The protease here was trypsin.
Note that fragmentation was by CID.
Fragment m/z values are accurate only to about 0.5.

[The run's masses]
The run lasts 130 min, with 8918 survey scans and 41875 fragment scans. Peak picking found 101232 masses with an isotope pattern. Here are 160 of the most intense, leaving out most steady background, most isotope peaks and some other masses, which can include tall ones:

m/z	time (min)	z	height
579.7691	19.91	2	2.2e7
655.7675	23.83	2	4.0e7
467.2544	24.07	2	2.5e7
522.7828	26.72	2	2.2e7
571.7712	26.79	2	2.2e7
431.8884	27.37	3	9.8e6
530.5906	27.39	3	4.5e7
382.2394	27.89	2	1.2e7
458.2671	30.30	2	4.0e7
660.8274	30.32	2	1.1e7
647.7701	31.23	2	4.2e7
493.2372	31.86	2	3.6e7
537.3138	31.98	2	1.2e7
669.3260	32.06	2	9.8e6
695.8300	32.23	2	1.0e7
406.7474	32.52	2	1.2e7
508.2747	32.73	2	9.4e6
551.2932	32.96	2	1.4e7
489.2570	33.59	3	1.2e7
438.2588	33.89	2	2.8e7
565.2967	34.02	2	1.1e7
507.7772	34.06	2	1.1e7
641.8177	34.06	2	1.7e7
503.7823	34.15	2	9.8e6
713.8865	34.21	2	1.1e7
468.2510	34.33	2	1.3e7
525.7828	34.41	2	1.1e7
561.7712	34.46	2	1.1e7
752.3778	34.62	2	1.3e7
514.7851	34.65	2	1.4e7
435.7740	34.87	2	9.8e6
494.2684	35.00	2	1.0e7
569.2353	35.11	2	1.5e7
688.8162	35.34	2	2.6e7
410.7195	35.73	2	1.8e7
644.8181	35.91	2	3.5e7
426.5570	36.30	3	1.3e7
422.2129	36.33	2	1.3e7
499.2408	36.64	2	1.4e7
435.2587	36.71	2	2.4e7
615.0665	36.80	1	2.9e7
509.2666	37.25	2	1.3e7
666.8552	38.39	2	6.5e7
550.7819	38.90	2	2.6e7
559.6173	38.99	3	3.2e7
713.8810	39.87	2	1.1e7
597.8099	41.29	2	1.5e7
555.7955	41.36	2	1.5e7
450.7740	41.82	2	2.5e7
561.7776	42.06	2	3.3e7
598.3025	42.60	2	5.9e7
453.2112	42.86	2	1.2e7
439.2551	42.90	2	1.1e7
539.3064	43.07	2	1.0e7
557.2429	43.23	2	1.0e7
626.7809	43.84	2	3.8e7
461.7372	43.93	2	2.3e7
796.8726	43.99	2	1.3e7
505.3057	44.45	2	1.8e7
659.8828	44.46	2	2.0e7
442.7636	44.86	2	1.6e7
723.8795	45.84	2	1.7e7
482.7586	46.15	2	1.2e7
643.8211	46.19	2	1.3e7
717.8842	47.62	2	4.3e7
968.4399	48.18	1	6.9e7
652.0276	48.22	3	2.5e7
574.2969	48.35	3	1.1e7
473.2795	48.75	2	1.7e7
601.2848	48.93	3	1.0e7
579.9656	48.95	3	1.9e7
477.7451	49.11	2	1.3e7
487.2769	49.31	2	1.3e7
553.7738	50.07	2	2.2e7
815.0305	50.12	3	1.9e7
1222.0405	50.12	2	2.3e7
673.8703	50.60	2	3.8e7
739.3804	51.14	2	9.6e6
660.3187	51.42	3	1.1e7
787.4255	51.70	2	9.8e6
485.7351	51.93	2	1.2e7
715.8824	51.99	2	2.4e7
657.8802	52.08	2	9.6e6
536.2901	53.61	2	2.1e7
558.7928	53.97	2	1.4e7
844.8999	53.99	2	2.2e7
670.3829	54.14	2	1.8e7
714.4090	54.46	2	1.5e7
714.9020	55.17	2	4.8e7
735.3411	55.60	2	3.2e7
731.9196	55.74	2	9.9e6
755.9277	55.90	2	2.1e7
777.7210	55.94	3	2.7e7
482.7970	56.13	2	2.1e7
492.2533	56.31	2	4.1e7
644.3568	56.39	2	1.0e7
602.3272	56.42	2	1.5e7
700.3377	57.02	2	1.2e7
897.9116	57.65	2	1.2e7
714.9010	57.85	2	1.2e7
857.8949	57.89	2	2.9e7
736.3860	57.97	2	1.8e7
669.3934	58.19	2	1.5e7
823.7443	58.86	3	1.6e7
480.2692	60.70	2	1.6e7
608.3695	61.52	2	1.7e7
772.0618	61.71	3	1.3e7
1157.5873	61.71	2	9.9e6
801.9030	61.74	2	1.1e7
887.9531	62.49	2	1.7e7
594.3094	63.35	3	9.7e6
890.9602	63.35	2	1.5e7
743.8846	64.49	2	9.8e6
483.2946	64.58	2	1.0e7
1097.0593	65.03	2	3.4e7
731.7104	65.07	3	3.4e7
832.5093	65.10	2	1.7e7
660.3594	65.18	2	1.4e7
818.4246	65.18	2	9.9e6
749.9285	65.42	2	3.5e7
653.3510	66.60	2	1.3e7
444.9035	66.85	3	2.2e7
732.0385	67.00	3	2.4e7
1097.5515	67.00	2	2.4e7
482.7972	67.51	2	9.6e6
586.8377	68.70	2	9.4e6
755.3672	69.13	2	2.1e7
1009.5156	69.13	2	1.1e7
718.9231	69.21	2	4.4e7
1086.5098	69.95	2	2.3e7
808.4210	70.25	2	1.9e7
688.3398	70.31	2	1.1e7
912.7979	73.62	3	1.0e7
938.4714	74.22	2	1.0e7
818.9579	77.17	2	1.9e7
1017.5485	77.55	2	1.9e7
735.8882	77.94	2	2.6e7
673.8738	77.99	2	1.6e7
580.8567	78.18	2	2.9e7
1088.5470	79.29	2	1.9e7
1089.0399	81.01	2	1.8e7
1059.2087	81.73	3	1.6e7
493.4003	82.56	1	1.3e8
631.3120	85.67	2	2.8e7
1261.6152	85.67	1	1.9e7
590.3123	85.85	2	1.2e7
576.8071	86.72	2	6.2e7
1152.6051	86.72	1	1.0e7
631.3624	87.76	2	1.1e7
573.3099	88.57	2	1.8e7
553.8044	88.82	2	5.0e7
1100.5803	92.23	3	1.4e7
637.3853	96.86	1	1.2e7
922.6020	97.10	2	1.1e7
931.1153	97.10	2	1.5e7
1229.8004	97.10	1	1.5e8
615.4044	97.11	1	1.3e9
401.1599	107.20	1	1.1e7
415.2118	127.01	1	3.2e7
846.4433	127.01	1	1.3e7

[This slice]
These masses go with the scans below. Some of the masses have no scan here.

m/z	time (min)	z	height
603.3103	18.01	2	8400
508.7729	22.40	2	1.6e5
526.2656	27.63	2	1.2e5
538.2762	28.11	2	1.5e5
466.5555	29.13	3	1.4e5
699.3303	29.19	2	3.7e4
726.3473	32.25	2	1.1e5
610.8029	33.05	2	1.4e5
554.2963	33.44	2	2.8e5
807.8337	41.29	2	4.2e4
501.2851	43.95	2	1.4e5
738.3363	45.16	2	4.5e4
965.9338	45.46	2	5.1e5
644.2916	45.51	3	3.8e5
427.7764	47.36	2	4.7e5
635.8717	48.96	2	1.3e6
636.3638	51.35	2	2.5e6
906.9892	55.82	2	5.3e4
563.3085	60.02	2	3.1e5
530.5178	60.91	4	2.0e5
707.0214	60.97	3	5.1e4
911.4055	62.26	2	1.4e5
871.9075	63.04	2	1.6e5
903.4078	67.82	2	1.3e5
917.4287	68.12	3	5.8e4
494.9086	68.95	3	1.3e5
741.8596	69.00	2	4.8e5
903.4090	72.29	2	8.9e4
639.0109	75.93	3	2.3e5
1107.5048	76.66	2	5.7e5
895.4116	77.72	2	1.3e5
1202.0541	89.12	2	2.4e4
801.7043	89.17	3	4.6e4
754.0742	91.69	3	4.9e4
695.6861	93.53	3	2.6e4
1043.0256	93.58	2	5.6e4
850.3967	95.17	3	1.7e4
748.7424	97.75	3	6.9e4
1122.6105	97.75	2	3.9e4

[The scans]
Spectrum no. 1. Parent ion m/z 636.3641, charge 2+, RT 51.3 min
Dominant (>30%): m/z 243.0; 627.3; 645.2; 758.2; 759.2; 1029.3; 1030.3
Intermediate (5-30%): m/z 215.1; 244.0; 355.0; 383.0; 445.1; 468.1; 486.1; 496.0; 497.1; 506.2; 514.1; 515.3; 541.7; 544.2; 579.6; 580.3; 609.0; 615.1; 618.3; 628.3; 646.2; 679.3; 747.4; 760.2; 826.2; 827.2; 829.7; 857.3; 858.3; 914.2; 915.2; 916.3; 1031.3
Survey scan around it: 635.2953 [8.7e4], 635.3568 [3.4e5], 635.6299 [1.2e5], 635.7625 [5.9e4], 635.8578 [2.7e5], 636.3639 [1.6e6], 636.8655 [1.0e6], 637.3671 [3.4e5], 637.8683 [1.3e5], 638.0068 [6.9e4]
Assignments: 215.1 = a2; 243.0 = b2; 445.1 = y4; 486.1 = a5; 496.0 = b5-H2O; 506.2 = y10-H2O 2+; 514.1 = b5; 515.3 = y10 2+; 544.2 = y5; 579.6 = y11 2+; 609.0 = b6-H2O; 627.3 = parent-H2O 2+; 645.2 = y6; 646.2 = y6 isotope; 758.2 = y7; 759.2 = y7 isotope; 857.3 = y8; 858.3 = y8 isotope; 1029.3 = y10; 1030.3 = y10 isotope
Hits:
- LEN(+0.98)GVLTVNLAK | 95%

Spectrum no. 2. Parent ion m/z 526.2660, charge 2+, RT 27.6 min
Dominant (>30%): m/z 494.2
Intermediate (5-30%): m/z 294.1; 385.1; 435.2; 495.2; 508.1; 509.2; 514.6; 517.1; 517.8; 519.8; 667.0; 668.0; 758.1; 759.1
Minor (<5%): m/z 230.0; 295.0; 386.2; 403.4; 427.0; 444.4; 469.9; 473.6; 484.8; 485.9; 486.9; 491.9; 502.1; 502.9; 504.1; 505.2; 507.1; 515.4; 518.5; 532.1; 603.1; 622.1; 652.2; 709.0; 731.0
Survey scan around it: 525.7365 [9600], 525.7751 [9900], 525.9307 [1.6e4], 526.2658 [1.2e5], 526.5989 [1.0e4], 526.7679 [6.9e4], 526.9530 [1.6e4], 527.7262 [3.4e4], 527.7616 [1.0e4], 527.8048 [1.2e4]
Assignments: no ion series assigned
Hits: unassigned

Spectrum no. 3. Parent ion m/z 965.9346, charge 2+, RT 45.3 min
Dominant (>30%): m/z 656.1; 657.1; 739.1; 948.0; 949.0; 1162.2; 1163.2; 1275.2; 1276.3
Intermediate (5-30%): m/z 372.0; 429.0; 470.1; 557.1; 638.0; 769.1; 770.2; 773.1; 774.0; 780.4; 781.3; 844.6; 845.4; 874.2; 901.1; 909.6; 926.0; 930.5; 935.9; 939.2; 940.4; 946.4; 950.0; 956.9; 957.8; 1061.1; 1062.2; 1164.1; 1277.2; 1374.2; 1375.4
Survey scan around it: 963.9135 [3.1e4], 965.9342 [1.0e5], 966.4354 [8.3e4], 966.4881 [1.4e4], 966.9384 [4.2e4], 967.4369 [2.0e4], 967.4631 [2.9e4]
Assignments: 372.0 = b3; 429.0 = b4; 470.1 = y3; 557.1 = b5; 638.0 = b6-H2O or y10 2+; 656.1 = b6; 657.1 = b6 isotope; 769.1 = b7; 773.1 = y6; 780.4 = y13 2+; 844.6 = y14 2+; 901.1 = y7; 956.9 = parent-H2O 2+; 1061.1 = y8; 1062.2 = y8 isotope; 1162.2 = y9; 1163.2 = y9 isotope; 1275.2 = y10; 1374.2 = y11; 1375.4 = y11 isotope
Hits:
- (+42.01)-AEEGQVITC(+57.02)QSTDHWK | 99%

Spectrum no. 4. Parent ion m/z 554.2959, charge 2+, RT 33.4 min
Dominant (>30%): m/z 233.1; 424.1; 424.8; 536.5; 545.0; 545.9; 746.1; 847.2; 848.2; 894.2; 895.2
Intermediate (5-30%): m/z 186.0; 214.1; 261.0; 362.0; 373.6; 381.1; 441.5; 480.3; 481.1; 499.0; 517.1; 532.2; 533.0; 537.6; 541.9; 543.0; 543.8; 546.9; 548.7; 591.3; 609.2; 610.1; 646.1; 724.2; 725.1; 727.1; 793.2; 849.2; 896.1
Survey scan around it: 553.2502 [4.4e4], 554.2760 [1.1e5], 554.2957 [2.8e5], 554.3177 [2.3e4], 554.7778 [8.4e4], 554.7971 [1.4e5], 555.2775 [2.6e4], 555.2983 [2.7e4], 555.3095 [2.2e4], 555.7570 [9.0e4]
Assignments: 233.1 = a2; 261.0 = b2; 362.0 = b3; 373.6 = y6 2+; 381.1 = y3; 424.1 = y7 2+; 480.3 = y4; 499.0 = b4; 545.0 = parent-H2O 2+; 591.3 = y5-H2O; 609.2 = y5; 727.1 = b6; 746.1 = y6; 847.2 = y7; 848.2 = y7 isotope
Hits:
- FITHEVSFK | 99%

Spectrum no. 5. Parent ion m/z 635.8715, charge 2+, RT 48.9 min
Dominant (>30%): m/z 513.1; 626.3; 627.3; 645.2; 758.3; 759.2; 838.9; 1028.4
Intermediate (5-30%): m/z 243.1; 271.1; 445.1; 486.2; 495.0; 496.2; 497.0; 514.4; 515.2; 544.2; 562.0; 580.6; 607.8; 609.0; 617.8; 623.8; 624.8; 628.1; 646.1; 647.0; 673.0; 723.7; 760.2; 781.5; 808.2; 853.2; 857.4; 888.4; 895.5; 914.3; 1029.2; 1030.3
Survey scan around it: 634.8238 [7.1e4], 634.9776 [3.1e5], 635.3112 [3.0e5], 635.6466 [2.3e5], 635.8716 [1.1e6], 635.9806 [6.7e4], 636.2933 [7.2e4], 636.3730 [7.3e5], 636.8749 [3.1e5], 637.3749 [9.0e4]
Against scan 1, the neutral mass is about 0.99 Da lighter. Shared peaks include scan 1's b2, y4, y5, y6, y7 and y8.
Assignments: 243.1 = b2; 445.1 = y4; 495.0 = b5-H2O; 496.2 = b5-NH3; 513.1 = b5; 544.2 = y5; 645.2 = y6; 646.1 = y6 isotope; 758.3 = y7; 759.2 = y7 isotope; 808.2 = b8-H2O; 857.4 = y8; 914.3 = y9; 1028.4 = y10; 1029.2 = y10 isotope
Hits:
- LENGVLTVNLAK | 98%

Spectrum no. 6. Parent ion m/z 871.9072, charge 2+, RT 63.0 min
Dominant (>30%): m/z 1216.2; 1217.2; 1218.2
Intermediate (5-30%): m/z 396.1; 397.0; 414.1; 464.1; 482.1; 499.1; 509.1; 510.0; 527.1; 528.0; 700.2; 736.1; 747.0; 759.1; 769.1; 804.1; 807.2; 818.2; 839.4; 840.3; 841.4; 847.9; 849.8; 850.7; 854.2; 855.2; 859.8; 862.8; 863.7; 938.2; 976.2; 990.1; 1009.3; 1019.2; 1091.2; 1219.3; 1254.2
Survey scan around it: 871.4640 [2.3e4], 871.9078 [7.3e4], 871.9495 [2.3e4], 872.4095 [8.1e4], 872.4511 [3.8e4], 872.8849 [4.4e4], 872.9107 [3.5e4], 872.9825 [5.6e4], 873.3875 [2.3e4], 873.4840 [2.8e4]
Assignments: 396.1 = b4-H2O; 414.1 = b4; 499.1 = a5; 509.1 = b5-H2O; 510.0 = b5-NH3; 527.1 = b5; 528.0 = b5 isotope; 736.1 = b7-NH3; 807.2 = y14 2+; 818.2 = y6; 854.2 = b8; 855.2 = b8 isotope; 862.8 = parent-H2O 2+; 1216.2 = y10; 1217.2 = y10 isotope
Hits:
- EINGIPETADMFYSR | 70%

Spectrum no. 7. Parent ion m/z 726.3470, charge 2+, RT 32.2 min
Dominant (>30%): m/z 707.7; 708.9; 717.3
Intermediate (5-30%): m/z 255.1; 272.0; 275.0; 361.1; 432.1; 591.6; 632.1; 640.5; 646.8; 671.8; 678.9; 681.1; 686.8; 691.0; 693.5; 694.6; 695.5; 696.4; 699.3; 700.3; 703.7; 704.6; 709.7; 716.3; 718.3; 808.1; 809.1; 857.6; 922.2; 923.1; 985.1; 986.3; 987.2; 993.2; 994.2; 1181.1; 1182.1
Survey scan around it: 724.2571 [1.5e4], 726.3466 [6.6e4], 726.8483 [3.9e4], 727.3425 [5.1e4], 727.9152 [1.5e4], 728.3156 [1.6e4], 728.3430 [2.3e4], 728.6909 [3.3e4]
Assignments: 361.1 = y3; 432.1 = y4; 640.5 = y13 2+; 717.3 = parent-H2O 2+; 808.1 = y8; 809.1 = y8 isotope; 922.2 = y9; 923.1 = y9 isotope; 993.2 = y10; 994.2 = y10 isotope; 1181.1 = y12; 1182.1 = y12 isotope
Hits:
- GNVSTANN(+0.98)GGFASVR | 95%

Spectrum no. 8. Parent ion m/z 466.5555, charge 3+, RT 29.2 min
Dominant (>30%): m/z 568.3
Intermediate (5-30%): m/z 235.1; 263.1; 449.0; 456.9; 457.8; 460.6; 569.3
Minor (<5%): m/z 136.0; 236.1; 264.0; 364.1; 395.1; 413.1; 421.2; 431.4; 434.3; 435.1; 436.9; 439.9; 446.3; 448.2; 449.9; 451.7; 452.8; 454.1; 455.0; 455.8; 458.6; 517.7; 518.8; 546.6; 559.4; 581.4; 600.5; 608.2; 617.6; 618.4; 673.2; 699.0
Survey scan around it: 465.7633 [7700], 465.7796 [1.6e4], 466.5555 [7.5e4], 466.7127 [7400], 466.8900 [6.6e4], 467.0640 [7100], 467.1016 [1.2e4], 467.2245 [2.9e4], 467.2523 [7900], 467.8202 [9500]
Assignments: 235.1 = a2; 263.1 = b2; 435.1 = b8-H2O 2+; 454.1 = y4; 460.6 = parent-H2O 3+; 517.7 = y10 2+; 568.3 = y6 or y11 2+
Hits:
- YVTGDYMGGHAVK | 99%

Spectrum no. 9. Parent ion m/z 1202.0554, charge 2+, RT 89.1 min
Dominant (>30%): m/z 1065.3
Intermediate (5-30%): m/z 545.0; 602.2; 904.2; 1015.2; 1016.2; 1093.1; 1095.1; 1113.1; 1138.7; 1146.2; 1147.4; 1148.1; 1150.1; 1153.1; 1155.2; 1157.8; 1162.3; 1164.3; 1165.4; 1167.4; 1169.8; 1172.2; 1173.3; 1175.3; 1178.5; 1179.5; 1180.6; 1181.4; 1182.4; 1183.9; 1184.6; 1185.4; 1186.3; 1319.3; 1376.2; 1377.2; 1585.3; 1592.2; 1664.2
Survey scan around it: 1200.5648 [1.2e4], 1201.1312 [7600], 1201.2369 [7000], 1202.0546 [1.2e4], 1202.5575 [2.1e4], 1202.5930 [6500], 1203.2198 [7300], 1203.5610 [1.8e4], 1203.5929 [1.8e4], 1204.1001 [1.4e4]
Assignments: 602.2 = y6
Hits:
- GFGFVTMASETEMNDAIAALDGR | 90%

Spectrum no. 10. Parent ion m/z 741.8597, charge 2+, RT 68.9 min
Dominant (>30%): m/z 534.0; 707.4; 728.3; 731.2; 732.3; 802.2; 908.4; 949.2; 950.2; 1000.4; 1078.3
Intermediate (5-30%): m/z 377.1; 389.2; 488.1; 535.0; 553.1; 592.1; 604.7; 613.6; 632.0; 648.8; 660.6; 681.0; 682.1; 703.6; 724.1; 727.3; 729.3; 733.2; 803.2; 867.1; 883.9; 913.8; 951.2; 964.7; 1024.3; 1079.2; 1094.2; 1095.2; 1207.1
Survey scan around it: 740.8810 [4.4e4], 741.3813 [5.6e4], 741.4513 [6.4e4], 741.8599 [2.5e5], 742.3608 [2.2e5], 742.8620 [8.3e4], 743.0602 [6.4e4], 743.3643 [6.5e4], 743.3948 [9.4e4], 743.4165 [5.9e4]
Assignments: 377.1 = a4; 389.2 = y3; 488.1 = y4; 534.0 = b5; 648.8 = y11 2+; 681.0 = b6; 724.1 = a7; 731.2 = y6; 802.2 = y7; 803.2 = y7 isotope; 867.1 = b8; 949.2 = y8; 950.2 = y8 isotope; 1078.3 = y9; 1079.2 = y9 isotope; 1094.2 = b10; 1095.2 = b10 isotope; 1207.1 = b11
Hits:
- ADAFEFADQVLEK | 99%

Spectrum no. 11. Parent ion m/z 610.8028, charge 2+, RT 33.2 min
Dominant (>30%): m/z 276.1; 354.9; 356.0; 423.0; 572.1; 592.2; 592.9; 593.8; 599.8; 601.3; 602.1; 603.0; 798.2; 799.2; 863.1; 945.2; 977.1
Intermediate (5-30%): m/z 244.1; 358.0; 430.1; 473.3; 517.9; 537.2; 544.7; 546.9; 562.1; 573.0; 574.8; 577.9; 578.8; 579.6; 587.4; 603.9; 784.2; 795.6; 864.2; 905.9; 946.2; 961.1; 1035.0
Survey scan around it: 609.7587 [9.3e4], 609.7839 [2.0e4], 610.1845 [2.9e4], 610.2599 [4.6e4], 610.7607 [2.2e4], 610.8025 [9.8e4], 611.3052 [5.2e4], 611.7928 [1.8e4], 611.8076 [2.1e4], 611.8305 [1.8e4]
Assignments: 244.1 = y2; 276.1 = b2; 423.0 = b3; 473.3 = y8 2+; 537.2 = y9 2+; 572.1 = y5; 573.0 = y5 isotope; 798.2 = y7; 799.2 = y7 isotope; 945.2 = y8; 946.2 = y8 isotope; 977.1 = b8
Hits:
- FQM(+15.99)PEQSIPK | 80%

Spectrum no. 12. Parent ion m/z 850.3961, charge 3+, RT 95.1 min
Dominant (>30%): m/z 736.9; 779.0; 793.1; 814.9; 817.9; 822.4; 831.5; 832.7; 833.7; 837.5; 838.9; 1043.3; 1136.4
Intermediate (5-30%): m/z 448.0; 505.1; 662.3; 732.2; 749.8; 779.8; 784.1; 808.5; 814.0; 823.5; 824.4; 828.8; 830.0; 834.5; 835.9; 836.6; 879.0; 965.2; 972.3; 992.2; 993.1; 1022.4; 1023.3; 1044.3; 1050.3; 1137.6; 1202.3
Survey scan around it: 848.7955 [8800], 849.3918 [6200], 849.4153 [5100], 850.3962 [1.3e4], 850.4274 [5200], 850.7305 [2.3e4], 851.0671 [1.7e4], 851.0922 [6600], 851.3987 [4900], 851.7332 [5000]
Assignments: 505.1 = y4; 662.3 = b12-H2O 2+; 779.8 = y13 2+; 784.1 = b14-H2O 2+; 793.1 = b14 2+; 835.9 = y14 2+; 1023.3 = b18 2+; 1136.4 = b20 2+; 1202.3 = b21 2+
Hits:
- DAQNTFAMLTTFNEIDMTNLMK | 60%

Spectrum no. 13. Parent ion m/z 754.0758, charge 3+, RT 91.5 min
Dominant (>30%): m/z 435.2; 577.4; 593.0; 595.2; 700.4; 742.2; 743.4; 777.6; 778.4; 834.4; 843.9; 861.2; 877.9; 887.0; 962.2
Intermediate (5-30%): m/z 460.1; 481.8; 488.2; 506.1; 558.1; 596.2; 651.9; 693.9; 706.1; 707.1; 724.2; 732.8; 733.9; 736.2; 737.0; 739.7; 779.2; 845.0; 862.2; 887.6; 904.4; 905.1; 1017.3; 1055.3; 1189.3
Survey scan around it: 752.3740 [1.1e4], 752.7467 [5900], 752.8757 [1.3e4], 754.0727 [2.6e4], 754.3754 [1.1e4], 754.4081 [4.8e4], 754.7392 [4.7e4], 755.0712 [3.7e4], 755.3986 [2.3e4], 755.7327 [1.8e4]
Assignments: 435.2 = y3; 460.1 = a5; 488.2 = b5 or y4-H2O; 506.1 = y4; 593.0 = y5; 651.9 = y12 2+; 700.4 = y13 2+; 706.1 = y6; 707.1 = y6 isotope; 742.2 = b14 2+; 778.4 = b15 2+; 834.4 = b16 2+; 861.2 = b8; 862.2 = b8 isotope; 877.9 = b17 2+; 887.0 = y16 2+; 904.4 = b18-H2O 2+; 1055.3 = b10
Hits:
- LGFGLPYLPPAEEVAISALM(+15.99)R | 90%

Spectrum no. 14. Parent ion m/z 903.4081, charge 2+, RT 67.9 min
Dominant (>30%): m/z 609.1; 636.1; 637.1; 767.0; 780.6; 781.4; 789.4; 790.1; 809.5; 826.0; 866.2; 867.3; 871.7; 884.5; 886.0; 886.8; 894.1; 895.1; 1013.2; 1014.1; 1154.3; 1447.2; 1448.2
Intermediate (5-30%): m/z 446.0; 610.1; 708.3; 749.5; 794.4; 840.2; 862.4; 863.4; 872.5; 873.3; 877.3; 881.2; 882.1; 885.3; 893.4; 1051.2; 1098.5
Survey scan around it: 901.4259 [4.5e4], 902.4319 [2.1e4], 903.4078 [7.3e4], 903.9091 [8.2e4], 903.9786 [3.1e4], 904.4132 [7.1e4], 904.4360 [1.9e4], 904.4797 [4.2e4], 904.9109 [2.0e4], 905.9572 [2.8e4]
Assignments: 446.0 = y4; 609.1 = y5; 610.1 = y5 isotope; 708.3 = y6; 780.6 = y14 2+; 809.5 = y15 2+; 866.2 = y8; 894.1 = parent-H2O 2+; 1013.2 = y9; 1447.2 = y13; 1448.2 = y13 isotope
Hits:
- GMGLGDM(+15.99)DFSAVYEAVK | 98%

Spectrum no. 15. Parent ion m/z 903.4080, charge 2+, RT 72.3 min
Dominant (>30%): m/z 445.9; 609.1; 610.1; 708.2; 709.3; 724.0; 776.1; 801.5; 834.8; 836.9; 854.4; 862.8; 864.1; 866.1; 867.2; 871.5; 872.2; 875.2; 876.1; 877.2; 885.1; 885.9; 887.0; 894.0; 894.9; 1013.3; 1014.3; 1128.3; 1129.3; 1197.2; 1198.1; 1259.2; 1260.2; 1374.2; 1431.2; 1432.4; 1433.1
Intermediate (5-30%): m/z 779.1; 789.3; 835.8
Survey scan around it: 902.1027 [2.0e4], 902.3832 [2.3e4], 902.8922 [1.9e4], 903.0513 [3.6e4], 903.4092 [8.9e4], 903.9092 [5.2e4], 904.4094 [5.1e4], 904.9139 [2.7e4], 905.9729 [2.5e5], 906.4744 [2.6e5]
Same precursor as scan 14, but 4 min later. A modification may sit on another residue here, which would move the fragments between the two sites. Recurring here: scan 14's y4, y5, y6, y8 and y9.
Assignments: 445.9 = y4; 609.1 = y5; 708.2 = y6; 709.3 = y6 isotope; 779.1 = y7; 866.1 = y8; 894.0 = parent-H2O 2+; 1013.3 = y9; 1128.3 = y10; 1129.3 = y10 isotope; 1197.2 = b12; 1198.1 = b12 isotope; 1259.2 = y11; 1260.2 = y11 isotope; 1374.2 = y12; 1431.2 = y13; 1432.4 = y13 isotope
Hits:
- GM(+15.99)GLGDMDFSAVYEAVK | 95%

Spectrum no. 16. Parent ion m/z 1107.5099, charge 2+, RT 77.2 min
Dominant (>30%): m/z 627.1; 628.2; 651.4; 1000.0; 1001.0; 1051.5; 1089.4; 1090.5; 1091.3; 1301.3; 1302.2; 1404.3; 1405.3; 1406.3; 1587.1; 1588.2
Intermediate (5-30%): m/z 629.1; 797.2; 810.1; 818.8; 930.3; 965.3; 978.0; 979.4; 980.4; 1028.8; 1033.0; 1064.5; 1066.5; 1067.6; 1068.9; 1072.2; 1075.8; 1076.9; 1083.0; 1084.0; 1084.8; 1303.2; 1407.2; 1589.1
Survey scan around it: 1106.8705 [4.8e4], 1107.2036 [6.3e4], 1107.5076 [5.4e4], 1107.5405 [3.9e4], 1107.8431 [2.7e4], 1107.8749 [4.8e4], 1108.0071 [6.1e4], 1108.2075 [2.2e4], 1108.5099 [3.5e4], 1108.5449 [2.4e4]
Assignments: 627.1 = y6; 628.2 = y6 isotope; 797.2 = y8; 810.1 = b7; 978.0 = b9; 1089.4 = y10; 1090.5 = y10 isotope; 1404.3 = y13; 1405.3 = y13 isotope
Hits:
- FDSGC(+57.02)GWPAFYEGLPGAINR | 90%

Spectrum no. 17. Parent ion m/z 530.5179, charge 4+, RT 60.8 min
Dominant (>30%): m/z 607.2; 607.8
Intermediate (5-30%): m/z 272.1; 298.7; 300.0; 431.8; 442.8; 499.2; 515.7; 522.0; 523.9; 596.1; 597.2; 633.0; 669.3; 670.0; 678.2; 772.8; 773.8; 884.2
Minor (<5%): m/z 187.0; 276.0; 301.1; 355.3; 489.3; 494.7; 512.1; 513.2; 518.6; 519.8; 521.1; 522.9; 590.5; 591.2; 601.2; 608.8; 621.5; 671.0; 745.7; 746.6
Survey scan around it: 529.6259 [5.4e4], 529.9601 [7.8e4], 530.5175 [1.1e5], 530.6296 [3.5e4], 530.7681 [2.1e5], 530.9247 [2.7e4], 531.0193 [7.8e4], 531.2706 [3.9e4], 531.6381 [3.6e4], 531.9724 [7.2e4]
Assignments: 272.1 = a2; 300.0 = b2; 431.8 = y7 2+; 489.3 = y8 2+; 607.2 = y15 3+; 772.8 = y13 2+
Hits:
- LWFKPEELVDYTHNAEK | 95%

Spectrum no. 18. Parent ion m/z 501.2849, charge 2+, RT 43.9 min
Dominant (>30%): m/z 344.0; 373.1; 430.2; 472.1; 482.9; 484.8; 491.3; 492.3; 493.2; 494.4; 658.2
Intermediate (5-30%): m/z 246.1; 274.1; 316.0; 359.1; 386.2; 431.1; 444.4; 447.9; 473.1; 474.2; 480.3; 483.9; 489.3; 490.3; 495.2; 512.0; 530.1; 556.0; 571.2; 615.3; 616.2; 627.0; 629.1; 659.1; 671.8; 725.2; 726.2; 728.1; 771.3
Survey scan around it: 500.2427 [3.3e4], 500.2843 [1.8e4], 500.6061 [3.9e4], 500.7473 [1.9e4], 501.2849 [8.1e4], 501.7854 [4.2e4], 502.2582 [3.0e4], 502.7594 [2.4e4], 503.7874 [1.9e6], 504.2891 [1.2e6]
Assignments: 274.1 = y2; 316.0 = a3; 344.0 = b3; 373.1 = y3; 386.2 = y7 2+; 472.1 = y4; 473.1 = y4 isotope; 492.3 = parent-H2O 2+; 512.0 = b5-H2O; 530.1 = b5; 571.2 = y5; 629.1 = b6; 658.2 = y6; 659.1 = y6 isotope; 728.1 = b7; 771.3 = y7
Hits:
- DDISVVVVR | 99%

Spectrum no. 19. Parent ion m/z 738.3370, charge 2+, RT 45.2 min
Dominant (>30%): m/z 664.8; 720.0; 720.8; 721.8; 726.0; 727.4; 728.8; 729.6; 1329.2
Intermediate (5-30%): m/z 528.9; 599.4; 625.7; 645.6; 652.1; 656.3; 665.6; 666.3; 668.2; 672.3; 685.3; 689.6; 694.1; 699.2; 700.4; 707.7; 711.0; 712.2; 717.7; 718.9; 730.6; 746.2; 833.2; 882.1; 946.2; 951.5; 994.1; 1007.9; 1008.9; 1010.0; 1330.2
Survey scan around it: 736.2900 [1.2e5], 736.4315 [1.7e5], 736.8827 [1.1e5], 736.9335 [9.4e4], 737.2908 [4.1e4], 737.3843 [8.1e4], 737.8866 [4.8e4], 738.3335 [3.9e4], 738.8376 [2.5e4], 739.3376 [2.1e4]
Assignments: 599.4 = y11 2+; 652.1 = y6; 728.8 = parent-H2O 2+
Hits:
- DYGEETEGLHVVQ | 25%

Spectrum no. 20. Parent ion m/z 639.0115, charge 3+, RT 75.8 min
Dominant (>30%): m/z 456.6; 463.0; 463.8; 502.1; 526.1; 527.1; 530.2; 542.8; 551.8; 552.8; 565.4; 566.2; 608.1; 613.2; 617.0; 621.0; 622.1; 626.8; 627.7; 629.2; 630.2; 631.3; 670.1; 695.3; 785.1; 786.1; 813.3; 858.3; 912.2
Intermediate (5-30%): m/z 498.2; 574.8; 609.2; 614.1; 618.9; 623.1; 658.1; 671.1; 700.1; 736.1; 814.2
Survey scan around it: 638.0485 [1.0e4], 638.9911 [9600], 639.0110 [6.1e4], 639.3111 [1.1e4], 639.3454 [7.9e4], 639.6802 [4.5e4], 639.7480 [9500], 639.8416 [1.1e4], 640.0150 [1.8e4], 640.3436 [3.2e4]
Assignments: 502.1 = y11 2+; 526.1 = y6; 527.1 = y6 isotope; 530.2 = b10 2+ or b5; 551.8 = y12 2+; 566.2 = b11 2+; 608.1 = y13 2+; 613.2 = y7; 629.2 = b6; 670.1 = y8; 671.1 = y8 isotope; 695.3 = b14 2+; 700.1 = b7; 785.1 = y9; 813.3 = b8; 858.3 = y18 2+
Hits:
- LSSELVAIVFADGSPAGGPK | 99%

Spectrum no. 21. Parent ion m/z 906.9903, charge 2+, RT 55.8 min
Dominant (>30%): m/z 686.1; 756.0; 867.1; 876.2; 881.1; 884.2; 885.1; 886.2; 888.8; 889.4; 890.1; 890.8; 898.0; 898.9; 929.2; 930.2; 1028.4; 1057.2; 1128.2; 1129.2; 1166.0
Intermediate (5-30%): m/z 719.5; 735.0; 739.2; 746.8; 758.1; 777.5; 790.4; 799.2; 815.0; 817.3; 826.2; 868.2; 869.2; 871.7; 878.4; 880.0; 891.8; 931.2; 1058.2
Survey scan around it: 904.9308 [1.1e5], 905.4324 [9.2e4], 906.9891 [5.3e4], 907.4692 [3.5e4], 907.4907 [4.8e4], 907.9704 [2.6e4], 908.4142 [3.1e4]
Assignments: 739.2 = b8-NH3; 756.0 = b8; 815.0 = y16 2+ or y8-NH3; 884.2 = b9; 898.0 = parent-H2O 2+; 929.2 = y9; 930.2 = y9 isotope; 1057.2 = y10; 1058.2 = y10 isotope
Hits:
- ALAENSGLQPIETLSAAK | 40%

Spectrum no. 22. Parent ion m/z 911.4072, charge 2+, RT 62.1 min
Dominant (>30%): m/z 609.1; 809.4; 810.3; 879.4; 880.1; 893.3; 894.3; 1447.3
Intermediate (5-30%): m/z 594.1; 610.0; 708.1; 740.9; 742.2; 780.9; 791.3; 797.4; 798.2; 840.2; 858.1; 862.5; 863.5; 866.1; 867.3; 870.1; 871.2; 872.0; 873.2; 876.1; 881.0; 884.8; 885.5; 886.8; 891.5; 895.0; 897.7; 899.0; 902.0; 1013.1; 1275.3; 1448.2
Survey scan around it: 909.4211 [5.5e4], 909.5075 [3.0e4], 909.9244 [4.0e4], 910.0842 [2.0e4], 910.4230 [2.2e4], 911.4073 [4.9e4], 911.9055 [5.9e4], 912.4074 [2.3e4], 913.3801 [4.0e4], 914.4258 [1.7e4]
Against scan 14, the neutral mass is about 16.00 Da heavier. The peaks in common include that scan's y5, y6, y8, y9, y13, y14 2+ and y15 2+.
Assignments: 609.1 = y5; 610.0 = y5 isotope; 708.1 = y6; 780.9 = y14 2+; 809.4 = y15 2+; 866.1 = y8; 902.0 = parent-H2O 2+; 1013.1 = y9; 1275.3 = y11; 1447.3 = y13; 1448.2 = y13 isotope
Hits:
- GM(+15.99)GLGDM(+15.99)DFSAVYEAVK | 90%

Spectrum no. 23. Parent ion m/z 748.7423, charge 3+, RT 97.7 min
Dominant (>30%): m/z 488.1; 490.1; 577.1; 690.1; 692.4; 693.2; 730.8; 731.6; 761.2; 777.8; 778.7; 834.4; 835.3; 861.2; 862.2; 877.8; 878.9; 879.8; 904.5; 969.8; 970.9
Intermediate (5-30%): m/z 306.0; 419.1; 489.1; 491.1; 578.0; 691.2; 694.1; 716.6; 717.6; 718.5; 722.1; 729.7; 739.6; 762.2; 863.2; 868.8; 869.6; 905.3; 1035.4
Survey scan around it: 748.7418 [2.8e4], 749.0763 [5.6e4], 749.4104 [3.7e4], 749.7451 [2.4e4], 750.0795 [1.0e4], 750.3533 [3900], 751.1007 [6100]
Relative to scan 13, the neutral mass is about 16.00 Da lighter. Recurring here: scan 13's b8, b16 2+ and b17 2+. Shifted by that mass, divided by the ion's charge: that scan's y3 to 419.1, y4 to 490.1, y5 to 577.1, y6 to 690.1, y13 2+ to 692.4.
Assignments: 306.0 = y2; 419.1 = y3; 488.1 = b5; 490.1 = y4; 491.1 = y4 isotope; 577.1 = y5; 578.0 = y5 isotope; 690.1 = y6; 691.2 = y6 isotope; 692.4 = y13 2+; 761.2 = y7; 762.2 = y7 isotope; 777.8 = b15 2+; 834.4 = b16 2+; 861.2 = b8; 862.2 = b8 isotope; 868.8 = b17-H2O 2+; 877.8 = b17 2+; 878.9 = y16 2+; 904.5 = b18-H2O 2+; 969.8 = b19 2+; 1035.4 = b20 2+
Hits:
- LGFGLPYLPPAEEVAISALMR | 90%

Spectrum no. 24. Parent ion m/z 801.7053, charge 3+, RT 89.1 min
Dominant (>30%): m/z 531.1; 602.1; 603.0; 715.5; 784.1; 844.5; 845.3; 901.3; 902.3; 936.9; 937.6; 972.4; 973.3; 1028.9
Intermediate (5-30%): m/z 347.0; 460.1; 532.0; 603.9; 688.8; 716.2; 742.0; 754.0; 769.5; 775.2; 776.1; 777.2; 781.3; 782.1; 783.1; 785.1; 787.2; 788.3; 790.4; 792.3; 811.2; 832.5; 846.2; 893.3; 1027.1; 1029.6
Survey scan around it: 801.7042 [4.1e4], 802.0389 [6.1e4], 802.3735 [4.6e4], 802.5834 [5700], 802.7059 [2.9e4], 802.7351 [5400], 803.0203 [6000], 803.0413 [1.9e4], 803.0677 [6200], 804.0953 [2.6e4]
Assignments: 347.0 = y3; 460.1 = y4; 531.1 = y5; 532.0 = y5 isotope; 602.1 = y6; 603.0 = y6 isotope; 688.8 = y13 2+; 715.5 = y7; 811.2 = b8; 832.5 = y16 2+; 844.5 = b16 2+; 901.3 = y9; 902.3 = y9 isotope; 936.9 = b18 2+; 972.4 = b19 2+; 1028.9 = b20 2+
Hits:
- GFGFVTMASETEMNDAIAALDGR | 90%

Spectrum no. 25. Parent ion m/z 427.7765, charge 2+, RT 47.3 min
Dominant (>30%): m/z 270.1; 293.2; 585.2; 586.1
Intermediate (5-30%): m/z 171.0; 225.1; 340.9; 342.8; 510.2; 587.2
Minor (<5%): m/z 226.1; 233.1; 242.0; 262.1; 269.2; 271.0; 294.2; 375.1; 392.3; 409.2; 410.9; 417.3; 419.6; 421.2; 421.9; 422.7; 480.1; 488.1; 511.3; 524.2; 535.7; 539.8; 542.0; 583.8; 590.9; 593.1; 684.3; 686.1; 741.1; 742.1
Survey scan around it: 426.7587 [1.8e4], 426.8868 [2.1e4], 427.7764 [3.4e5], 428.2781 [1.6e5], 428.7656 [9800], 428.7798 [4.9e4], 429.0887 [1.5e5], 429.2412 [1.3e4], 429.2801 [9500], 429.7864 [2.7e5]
Assignments: 171.0 = b2; 262.1 = y2; 270.1 = b3; 293.2 = y5 2+; 342.8 = y6 2+; 375.1 = y3; 488.1 = y4; 585.2 = y5; 586.1 = y5 isotope; 684.3 = y6
Hits:
- IGVPLISR | 99%

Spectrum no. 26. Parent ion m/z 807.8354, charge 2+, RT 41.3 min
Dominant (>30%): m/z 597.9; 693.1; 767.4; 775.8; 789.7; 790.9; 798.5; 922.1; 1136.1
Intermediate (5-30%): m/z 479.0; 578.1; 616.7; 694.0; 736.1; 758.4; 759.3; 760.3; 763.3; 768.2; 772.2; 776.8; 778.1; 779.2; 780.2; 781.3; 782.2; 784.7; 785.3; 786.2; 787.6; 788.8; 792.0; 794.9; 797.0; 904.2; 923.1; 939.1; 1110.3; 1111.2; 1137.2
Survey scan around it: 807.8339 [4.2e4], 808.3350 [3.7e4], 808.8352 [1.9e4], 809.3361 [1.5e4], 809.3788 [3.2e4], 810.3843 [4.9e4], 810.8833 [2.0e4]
Assignments: 479.0 = y4; 578.1 = y5 or b5; 693.1 = y6; 694.0 = y6 isotope; 736.1 = b7; 798.5 = parent-H2O 2+
Hits:
- EPYSTSASVDVDC(+57.02)NA | 45%

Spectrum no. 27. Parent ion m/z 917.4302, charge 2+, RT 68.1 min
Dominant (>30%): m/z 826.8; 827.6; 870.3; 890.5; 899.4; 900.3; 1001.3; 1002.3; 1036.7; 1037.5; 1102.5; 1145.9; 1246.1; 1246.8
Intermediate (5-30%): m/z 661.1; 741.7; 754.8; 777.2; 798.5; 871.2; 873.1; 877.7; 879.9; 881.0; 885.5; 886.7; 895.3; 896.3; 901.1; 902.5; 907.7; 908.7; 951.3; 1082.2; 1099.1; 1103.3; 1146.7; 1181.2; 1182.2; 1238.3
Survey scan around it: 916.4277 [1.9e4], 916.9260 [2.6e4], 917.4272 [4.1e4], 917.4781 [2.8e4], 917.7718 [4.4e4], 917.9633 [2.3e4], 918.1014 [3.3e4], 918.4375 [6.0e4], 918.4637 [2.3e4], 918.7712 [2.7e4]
Assignments: 777.2 = y7; 873.1 = b8; 890.5 = y8; 1181.2 = y11; 1182.2 = y11 isotope; 1238.3 = y12
Hits:
- AM(+15.99)DYVGGYALALDMTAR | 30%

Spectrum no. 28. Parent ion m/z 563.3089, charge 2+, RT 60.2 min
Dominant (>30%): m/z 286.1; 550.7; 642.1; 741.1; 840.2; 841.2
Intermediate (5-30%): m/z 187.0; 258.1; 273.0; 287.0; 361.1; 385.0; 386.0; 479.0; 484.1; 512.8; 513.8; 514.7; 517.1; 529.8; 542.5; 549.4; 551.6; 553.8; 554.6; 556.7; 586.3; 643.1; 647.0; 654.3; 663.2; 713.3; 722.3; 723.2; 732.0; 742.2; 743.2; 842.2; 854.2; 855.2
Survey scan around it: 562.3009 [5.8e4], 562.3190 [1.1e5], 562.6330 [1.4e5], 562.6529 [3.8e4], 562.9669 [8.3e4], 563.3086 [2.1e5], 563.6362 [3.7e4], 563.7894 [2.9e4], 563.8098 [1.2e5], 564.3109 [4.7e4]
Assignments: 286.1 = b2; 385.0 = b3; 479.0 = y5; 484.1 = b4; 513.8 = y9 2+; 642.1 = y6; 643.1 = y6 isotope; 647.0 = b5; 741.1 = y7; 742.2 = y7 isotope; 840.2 = y8; 841.2 = y8 isotope
Hits:
- VWVVYGFAGK | 99%

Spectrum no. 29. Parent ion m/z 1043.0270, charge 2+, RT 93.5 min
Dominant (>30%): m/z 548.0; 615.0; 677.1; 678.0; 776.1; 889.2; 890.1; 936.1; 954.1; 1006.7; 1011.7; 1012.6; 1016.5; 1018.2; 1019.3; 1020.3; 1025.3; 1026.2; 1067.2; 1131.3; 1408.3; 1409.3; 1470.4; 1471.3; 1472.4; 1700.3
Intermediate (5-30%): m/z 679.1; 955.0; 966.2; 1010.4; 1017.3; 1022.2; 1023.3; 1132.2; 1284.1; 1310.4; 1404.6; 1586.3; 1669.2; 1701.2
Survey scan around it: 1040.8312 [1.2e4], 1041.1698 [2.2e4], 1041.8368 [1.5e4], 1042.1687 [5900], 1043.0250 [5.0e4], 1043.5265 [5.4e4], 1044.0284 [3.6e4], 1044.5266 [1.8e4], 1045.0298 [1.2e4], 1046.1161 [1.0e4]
Assignments: 548.0 = y4; 615.0 = b6; 677.1 = y5; 678.0 = y5 isotope; 776.1 = y6; 889.2 = y7; 890.1 = y7 isotope; 936.1 = b9-H2O or y16 2+; 954.1 = b9; 955.0 = b9 isotope; 1018.2 = y8; 1019.3 = y8 isotope; 1067.2 = b10; 1131.3 = y9; 1132.2 = y9 isotope; 1408.3 = b13; 1409.3 = b13 isotope; 1470.4 = y12; 1471.3 = y12 isotope
Hits:
- VDAVDDPELLELVEMELR | 99%

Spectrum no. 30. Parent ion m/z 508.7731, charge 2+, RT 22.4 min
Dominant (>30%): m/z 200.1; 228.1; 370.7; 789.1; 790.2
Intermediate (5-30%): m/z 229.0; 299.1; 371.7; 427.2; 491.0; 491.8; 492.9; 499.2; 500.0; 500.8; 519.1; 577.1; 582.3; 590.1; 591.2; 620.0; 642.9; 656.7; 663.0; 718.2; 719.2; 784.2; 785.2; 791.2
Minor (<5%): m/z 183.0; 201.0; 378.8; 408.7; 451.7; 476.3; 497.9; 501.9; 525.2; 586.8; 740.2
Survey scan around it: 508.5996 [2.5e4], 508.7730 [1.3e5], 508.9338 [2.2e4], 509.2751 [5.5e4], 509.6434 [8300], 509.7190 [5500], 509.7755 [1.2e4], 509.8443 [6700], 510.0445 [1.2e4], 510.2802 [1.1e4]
Assignments: 200.1 = a2; 228.1 = b2; 299.1 = b3; 427.2 = b4; 451.7 = y9 2+; 519.1 = y5; 590.1 = y6; 591.2 = y6 isotope; 718.2 = y7; 719.2 = y7 isotope; 789.1 = y8; 790.2 = y8 isotope
Hits:
- NIAQADASVK | 99%

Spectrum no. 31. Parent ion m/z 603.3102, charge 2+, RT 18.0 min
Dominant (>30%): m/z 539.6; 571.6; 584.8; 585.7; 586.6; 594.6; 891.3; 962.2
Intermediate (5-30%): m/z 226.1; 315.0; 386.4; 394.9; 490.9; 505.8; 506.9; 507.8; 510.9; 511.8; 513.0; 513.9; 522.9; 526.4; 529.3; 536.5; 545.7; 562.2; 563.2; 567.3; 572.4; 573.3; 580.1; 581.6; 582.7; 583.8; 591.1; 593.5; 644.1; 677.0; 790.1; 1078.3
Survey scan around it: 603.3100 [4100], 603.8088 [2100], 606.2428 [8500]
Assignments: 226.1 = b2-H2O; 315.0 = b3; 490.9 = y4; 545.7 = y10 2+; 562.2 = y5; 644.1 = b6; 677.0 = y6; 790.1 = y7; 891.3 = y8; 962.2 = y9
Hits:
- DKATLDATTNR | 99%

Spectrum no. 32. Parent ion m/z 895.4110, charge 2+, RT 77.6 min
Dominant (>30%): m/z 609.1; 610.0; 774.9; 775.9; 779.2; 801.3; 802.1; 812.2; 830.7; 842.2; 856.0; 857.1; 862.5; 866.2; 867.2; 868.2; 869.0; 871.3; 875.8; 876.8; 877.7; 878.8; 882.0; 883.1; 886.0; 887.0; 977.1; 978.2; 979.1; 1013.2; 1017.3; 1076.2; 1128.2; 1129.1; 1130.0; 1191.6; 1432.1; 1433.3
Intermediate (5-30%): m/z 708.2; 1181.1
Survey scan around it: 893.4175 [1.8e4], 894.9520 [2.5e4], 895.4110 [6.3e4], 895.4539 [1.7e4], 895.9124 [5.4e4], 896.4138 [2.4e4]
Against scan 15, this peptide measures about 15.99 Da lighter. The peaks in common include that scan's y5, y6, y7, y8, y9 and y10. Shifted by that mass: scan 15's b12 to 1181.1.
Assignments: 609.1 = y5; 708.2 = y6; 779.2 = y7; 801.3 = y15 2+; 866.2 = y8; 867.2 = y8 isotope; 886.0 = parent-H2O 2+; 1013.2 = y9; 1128.2 = y10; 1129.1 = y10 isotope; 1181.1 = b12
Hits:
- GMGLGDMDFSAVYEAVK | 99%

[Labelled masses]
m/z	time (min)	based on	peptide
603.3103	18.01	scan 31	DKATLDATTNR
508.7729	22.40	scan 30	NIAQADASVK
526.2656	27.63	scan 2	no label
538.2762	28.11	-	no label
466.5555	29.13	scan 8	YVTGDYMGGHAVK
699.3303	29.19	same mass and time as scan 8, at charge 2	YVTGDYMGGHAVK
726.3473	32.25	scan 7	GNVSTANN(+0.98)GGFASVR
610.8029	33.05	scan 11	FQM(+15.99)PEQSIPK (uncertain)
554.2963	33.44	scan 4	FITHEVSFK
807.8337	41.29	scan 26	EPYSTSASVDVDC(+57.02)NA (only a guess)
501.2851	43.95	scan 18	DDISVVVVR
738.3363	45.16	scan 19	DYGEETEGLHVVQ (only a guess)
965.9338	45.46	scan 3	(+42.01)-AEEGQVITC(+57.02)QSTDHWK
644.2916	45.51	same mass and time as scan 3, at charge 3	(+42.01)-AEEGQVITC(+57.02)QSTDHWK
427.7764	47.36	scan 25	IGVPLISR
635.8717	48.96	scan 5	LENGVLTVNLAK
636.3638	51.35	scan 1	LEN(+0.98)GVLTVNLAK
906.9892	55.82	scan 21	ALAENSGLQPIETLSAAK (only a guess)
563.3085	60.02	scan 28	VWVVYGFAGK
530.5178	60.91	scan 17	LWFKPEELVDYTHNAEK
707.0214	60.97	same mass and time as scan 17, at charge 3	LWFKPEELVDYTHNAEK
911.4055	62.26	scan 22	GM(+15.99)GLGDM(+15.99)DFSAVYEAVK
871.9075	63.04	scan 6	EINGIPETADMFYSR (uncertain)
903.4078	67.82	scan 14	GMGLGDM(+15.99)DFSAVYEAVK
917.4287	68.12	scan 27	AM(+15.99)DYVGGYALALDMTAR (only a guess)
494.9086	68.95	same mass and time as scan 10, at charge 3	ADAFEFADQVLEK
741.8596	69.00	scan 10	ADAFEFADQVLEK
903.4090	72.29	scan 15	GM(+15.99)GLGDMDFSAVYEAVK
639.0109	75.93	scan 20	LSSELVAIVFADGSPAGGPK
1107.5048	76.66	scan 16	FDSGC(+57.02)GWPAFYEGLPGAINR
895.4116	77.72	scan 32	GMGLGDMDFSAVYEAVK
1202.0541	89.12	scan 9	GFGFVTMASETEMNDAIAALDGR
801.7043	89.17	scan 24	GFGFVTMASETEMNDAIAALDGR
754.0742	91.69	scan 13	LGFGLPYLPPAEEVAISALM(+15.99)R
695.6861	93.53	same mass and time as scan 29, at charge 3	VDAVDDPELLELVEMELR
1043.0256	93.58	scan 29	VDAVDDPELLELVEMELR
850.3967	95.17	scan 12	DAQNTFAMLTTFNEIDMTNLMK (uncertain)
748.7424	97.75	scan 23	LGFGLPYLPPAEEVAISALMR
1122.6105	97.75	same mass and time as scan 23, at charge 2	LGFGLPYLPPAEEVAISALMR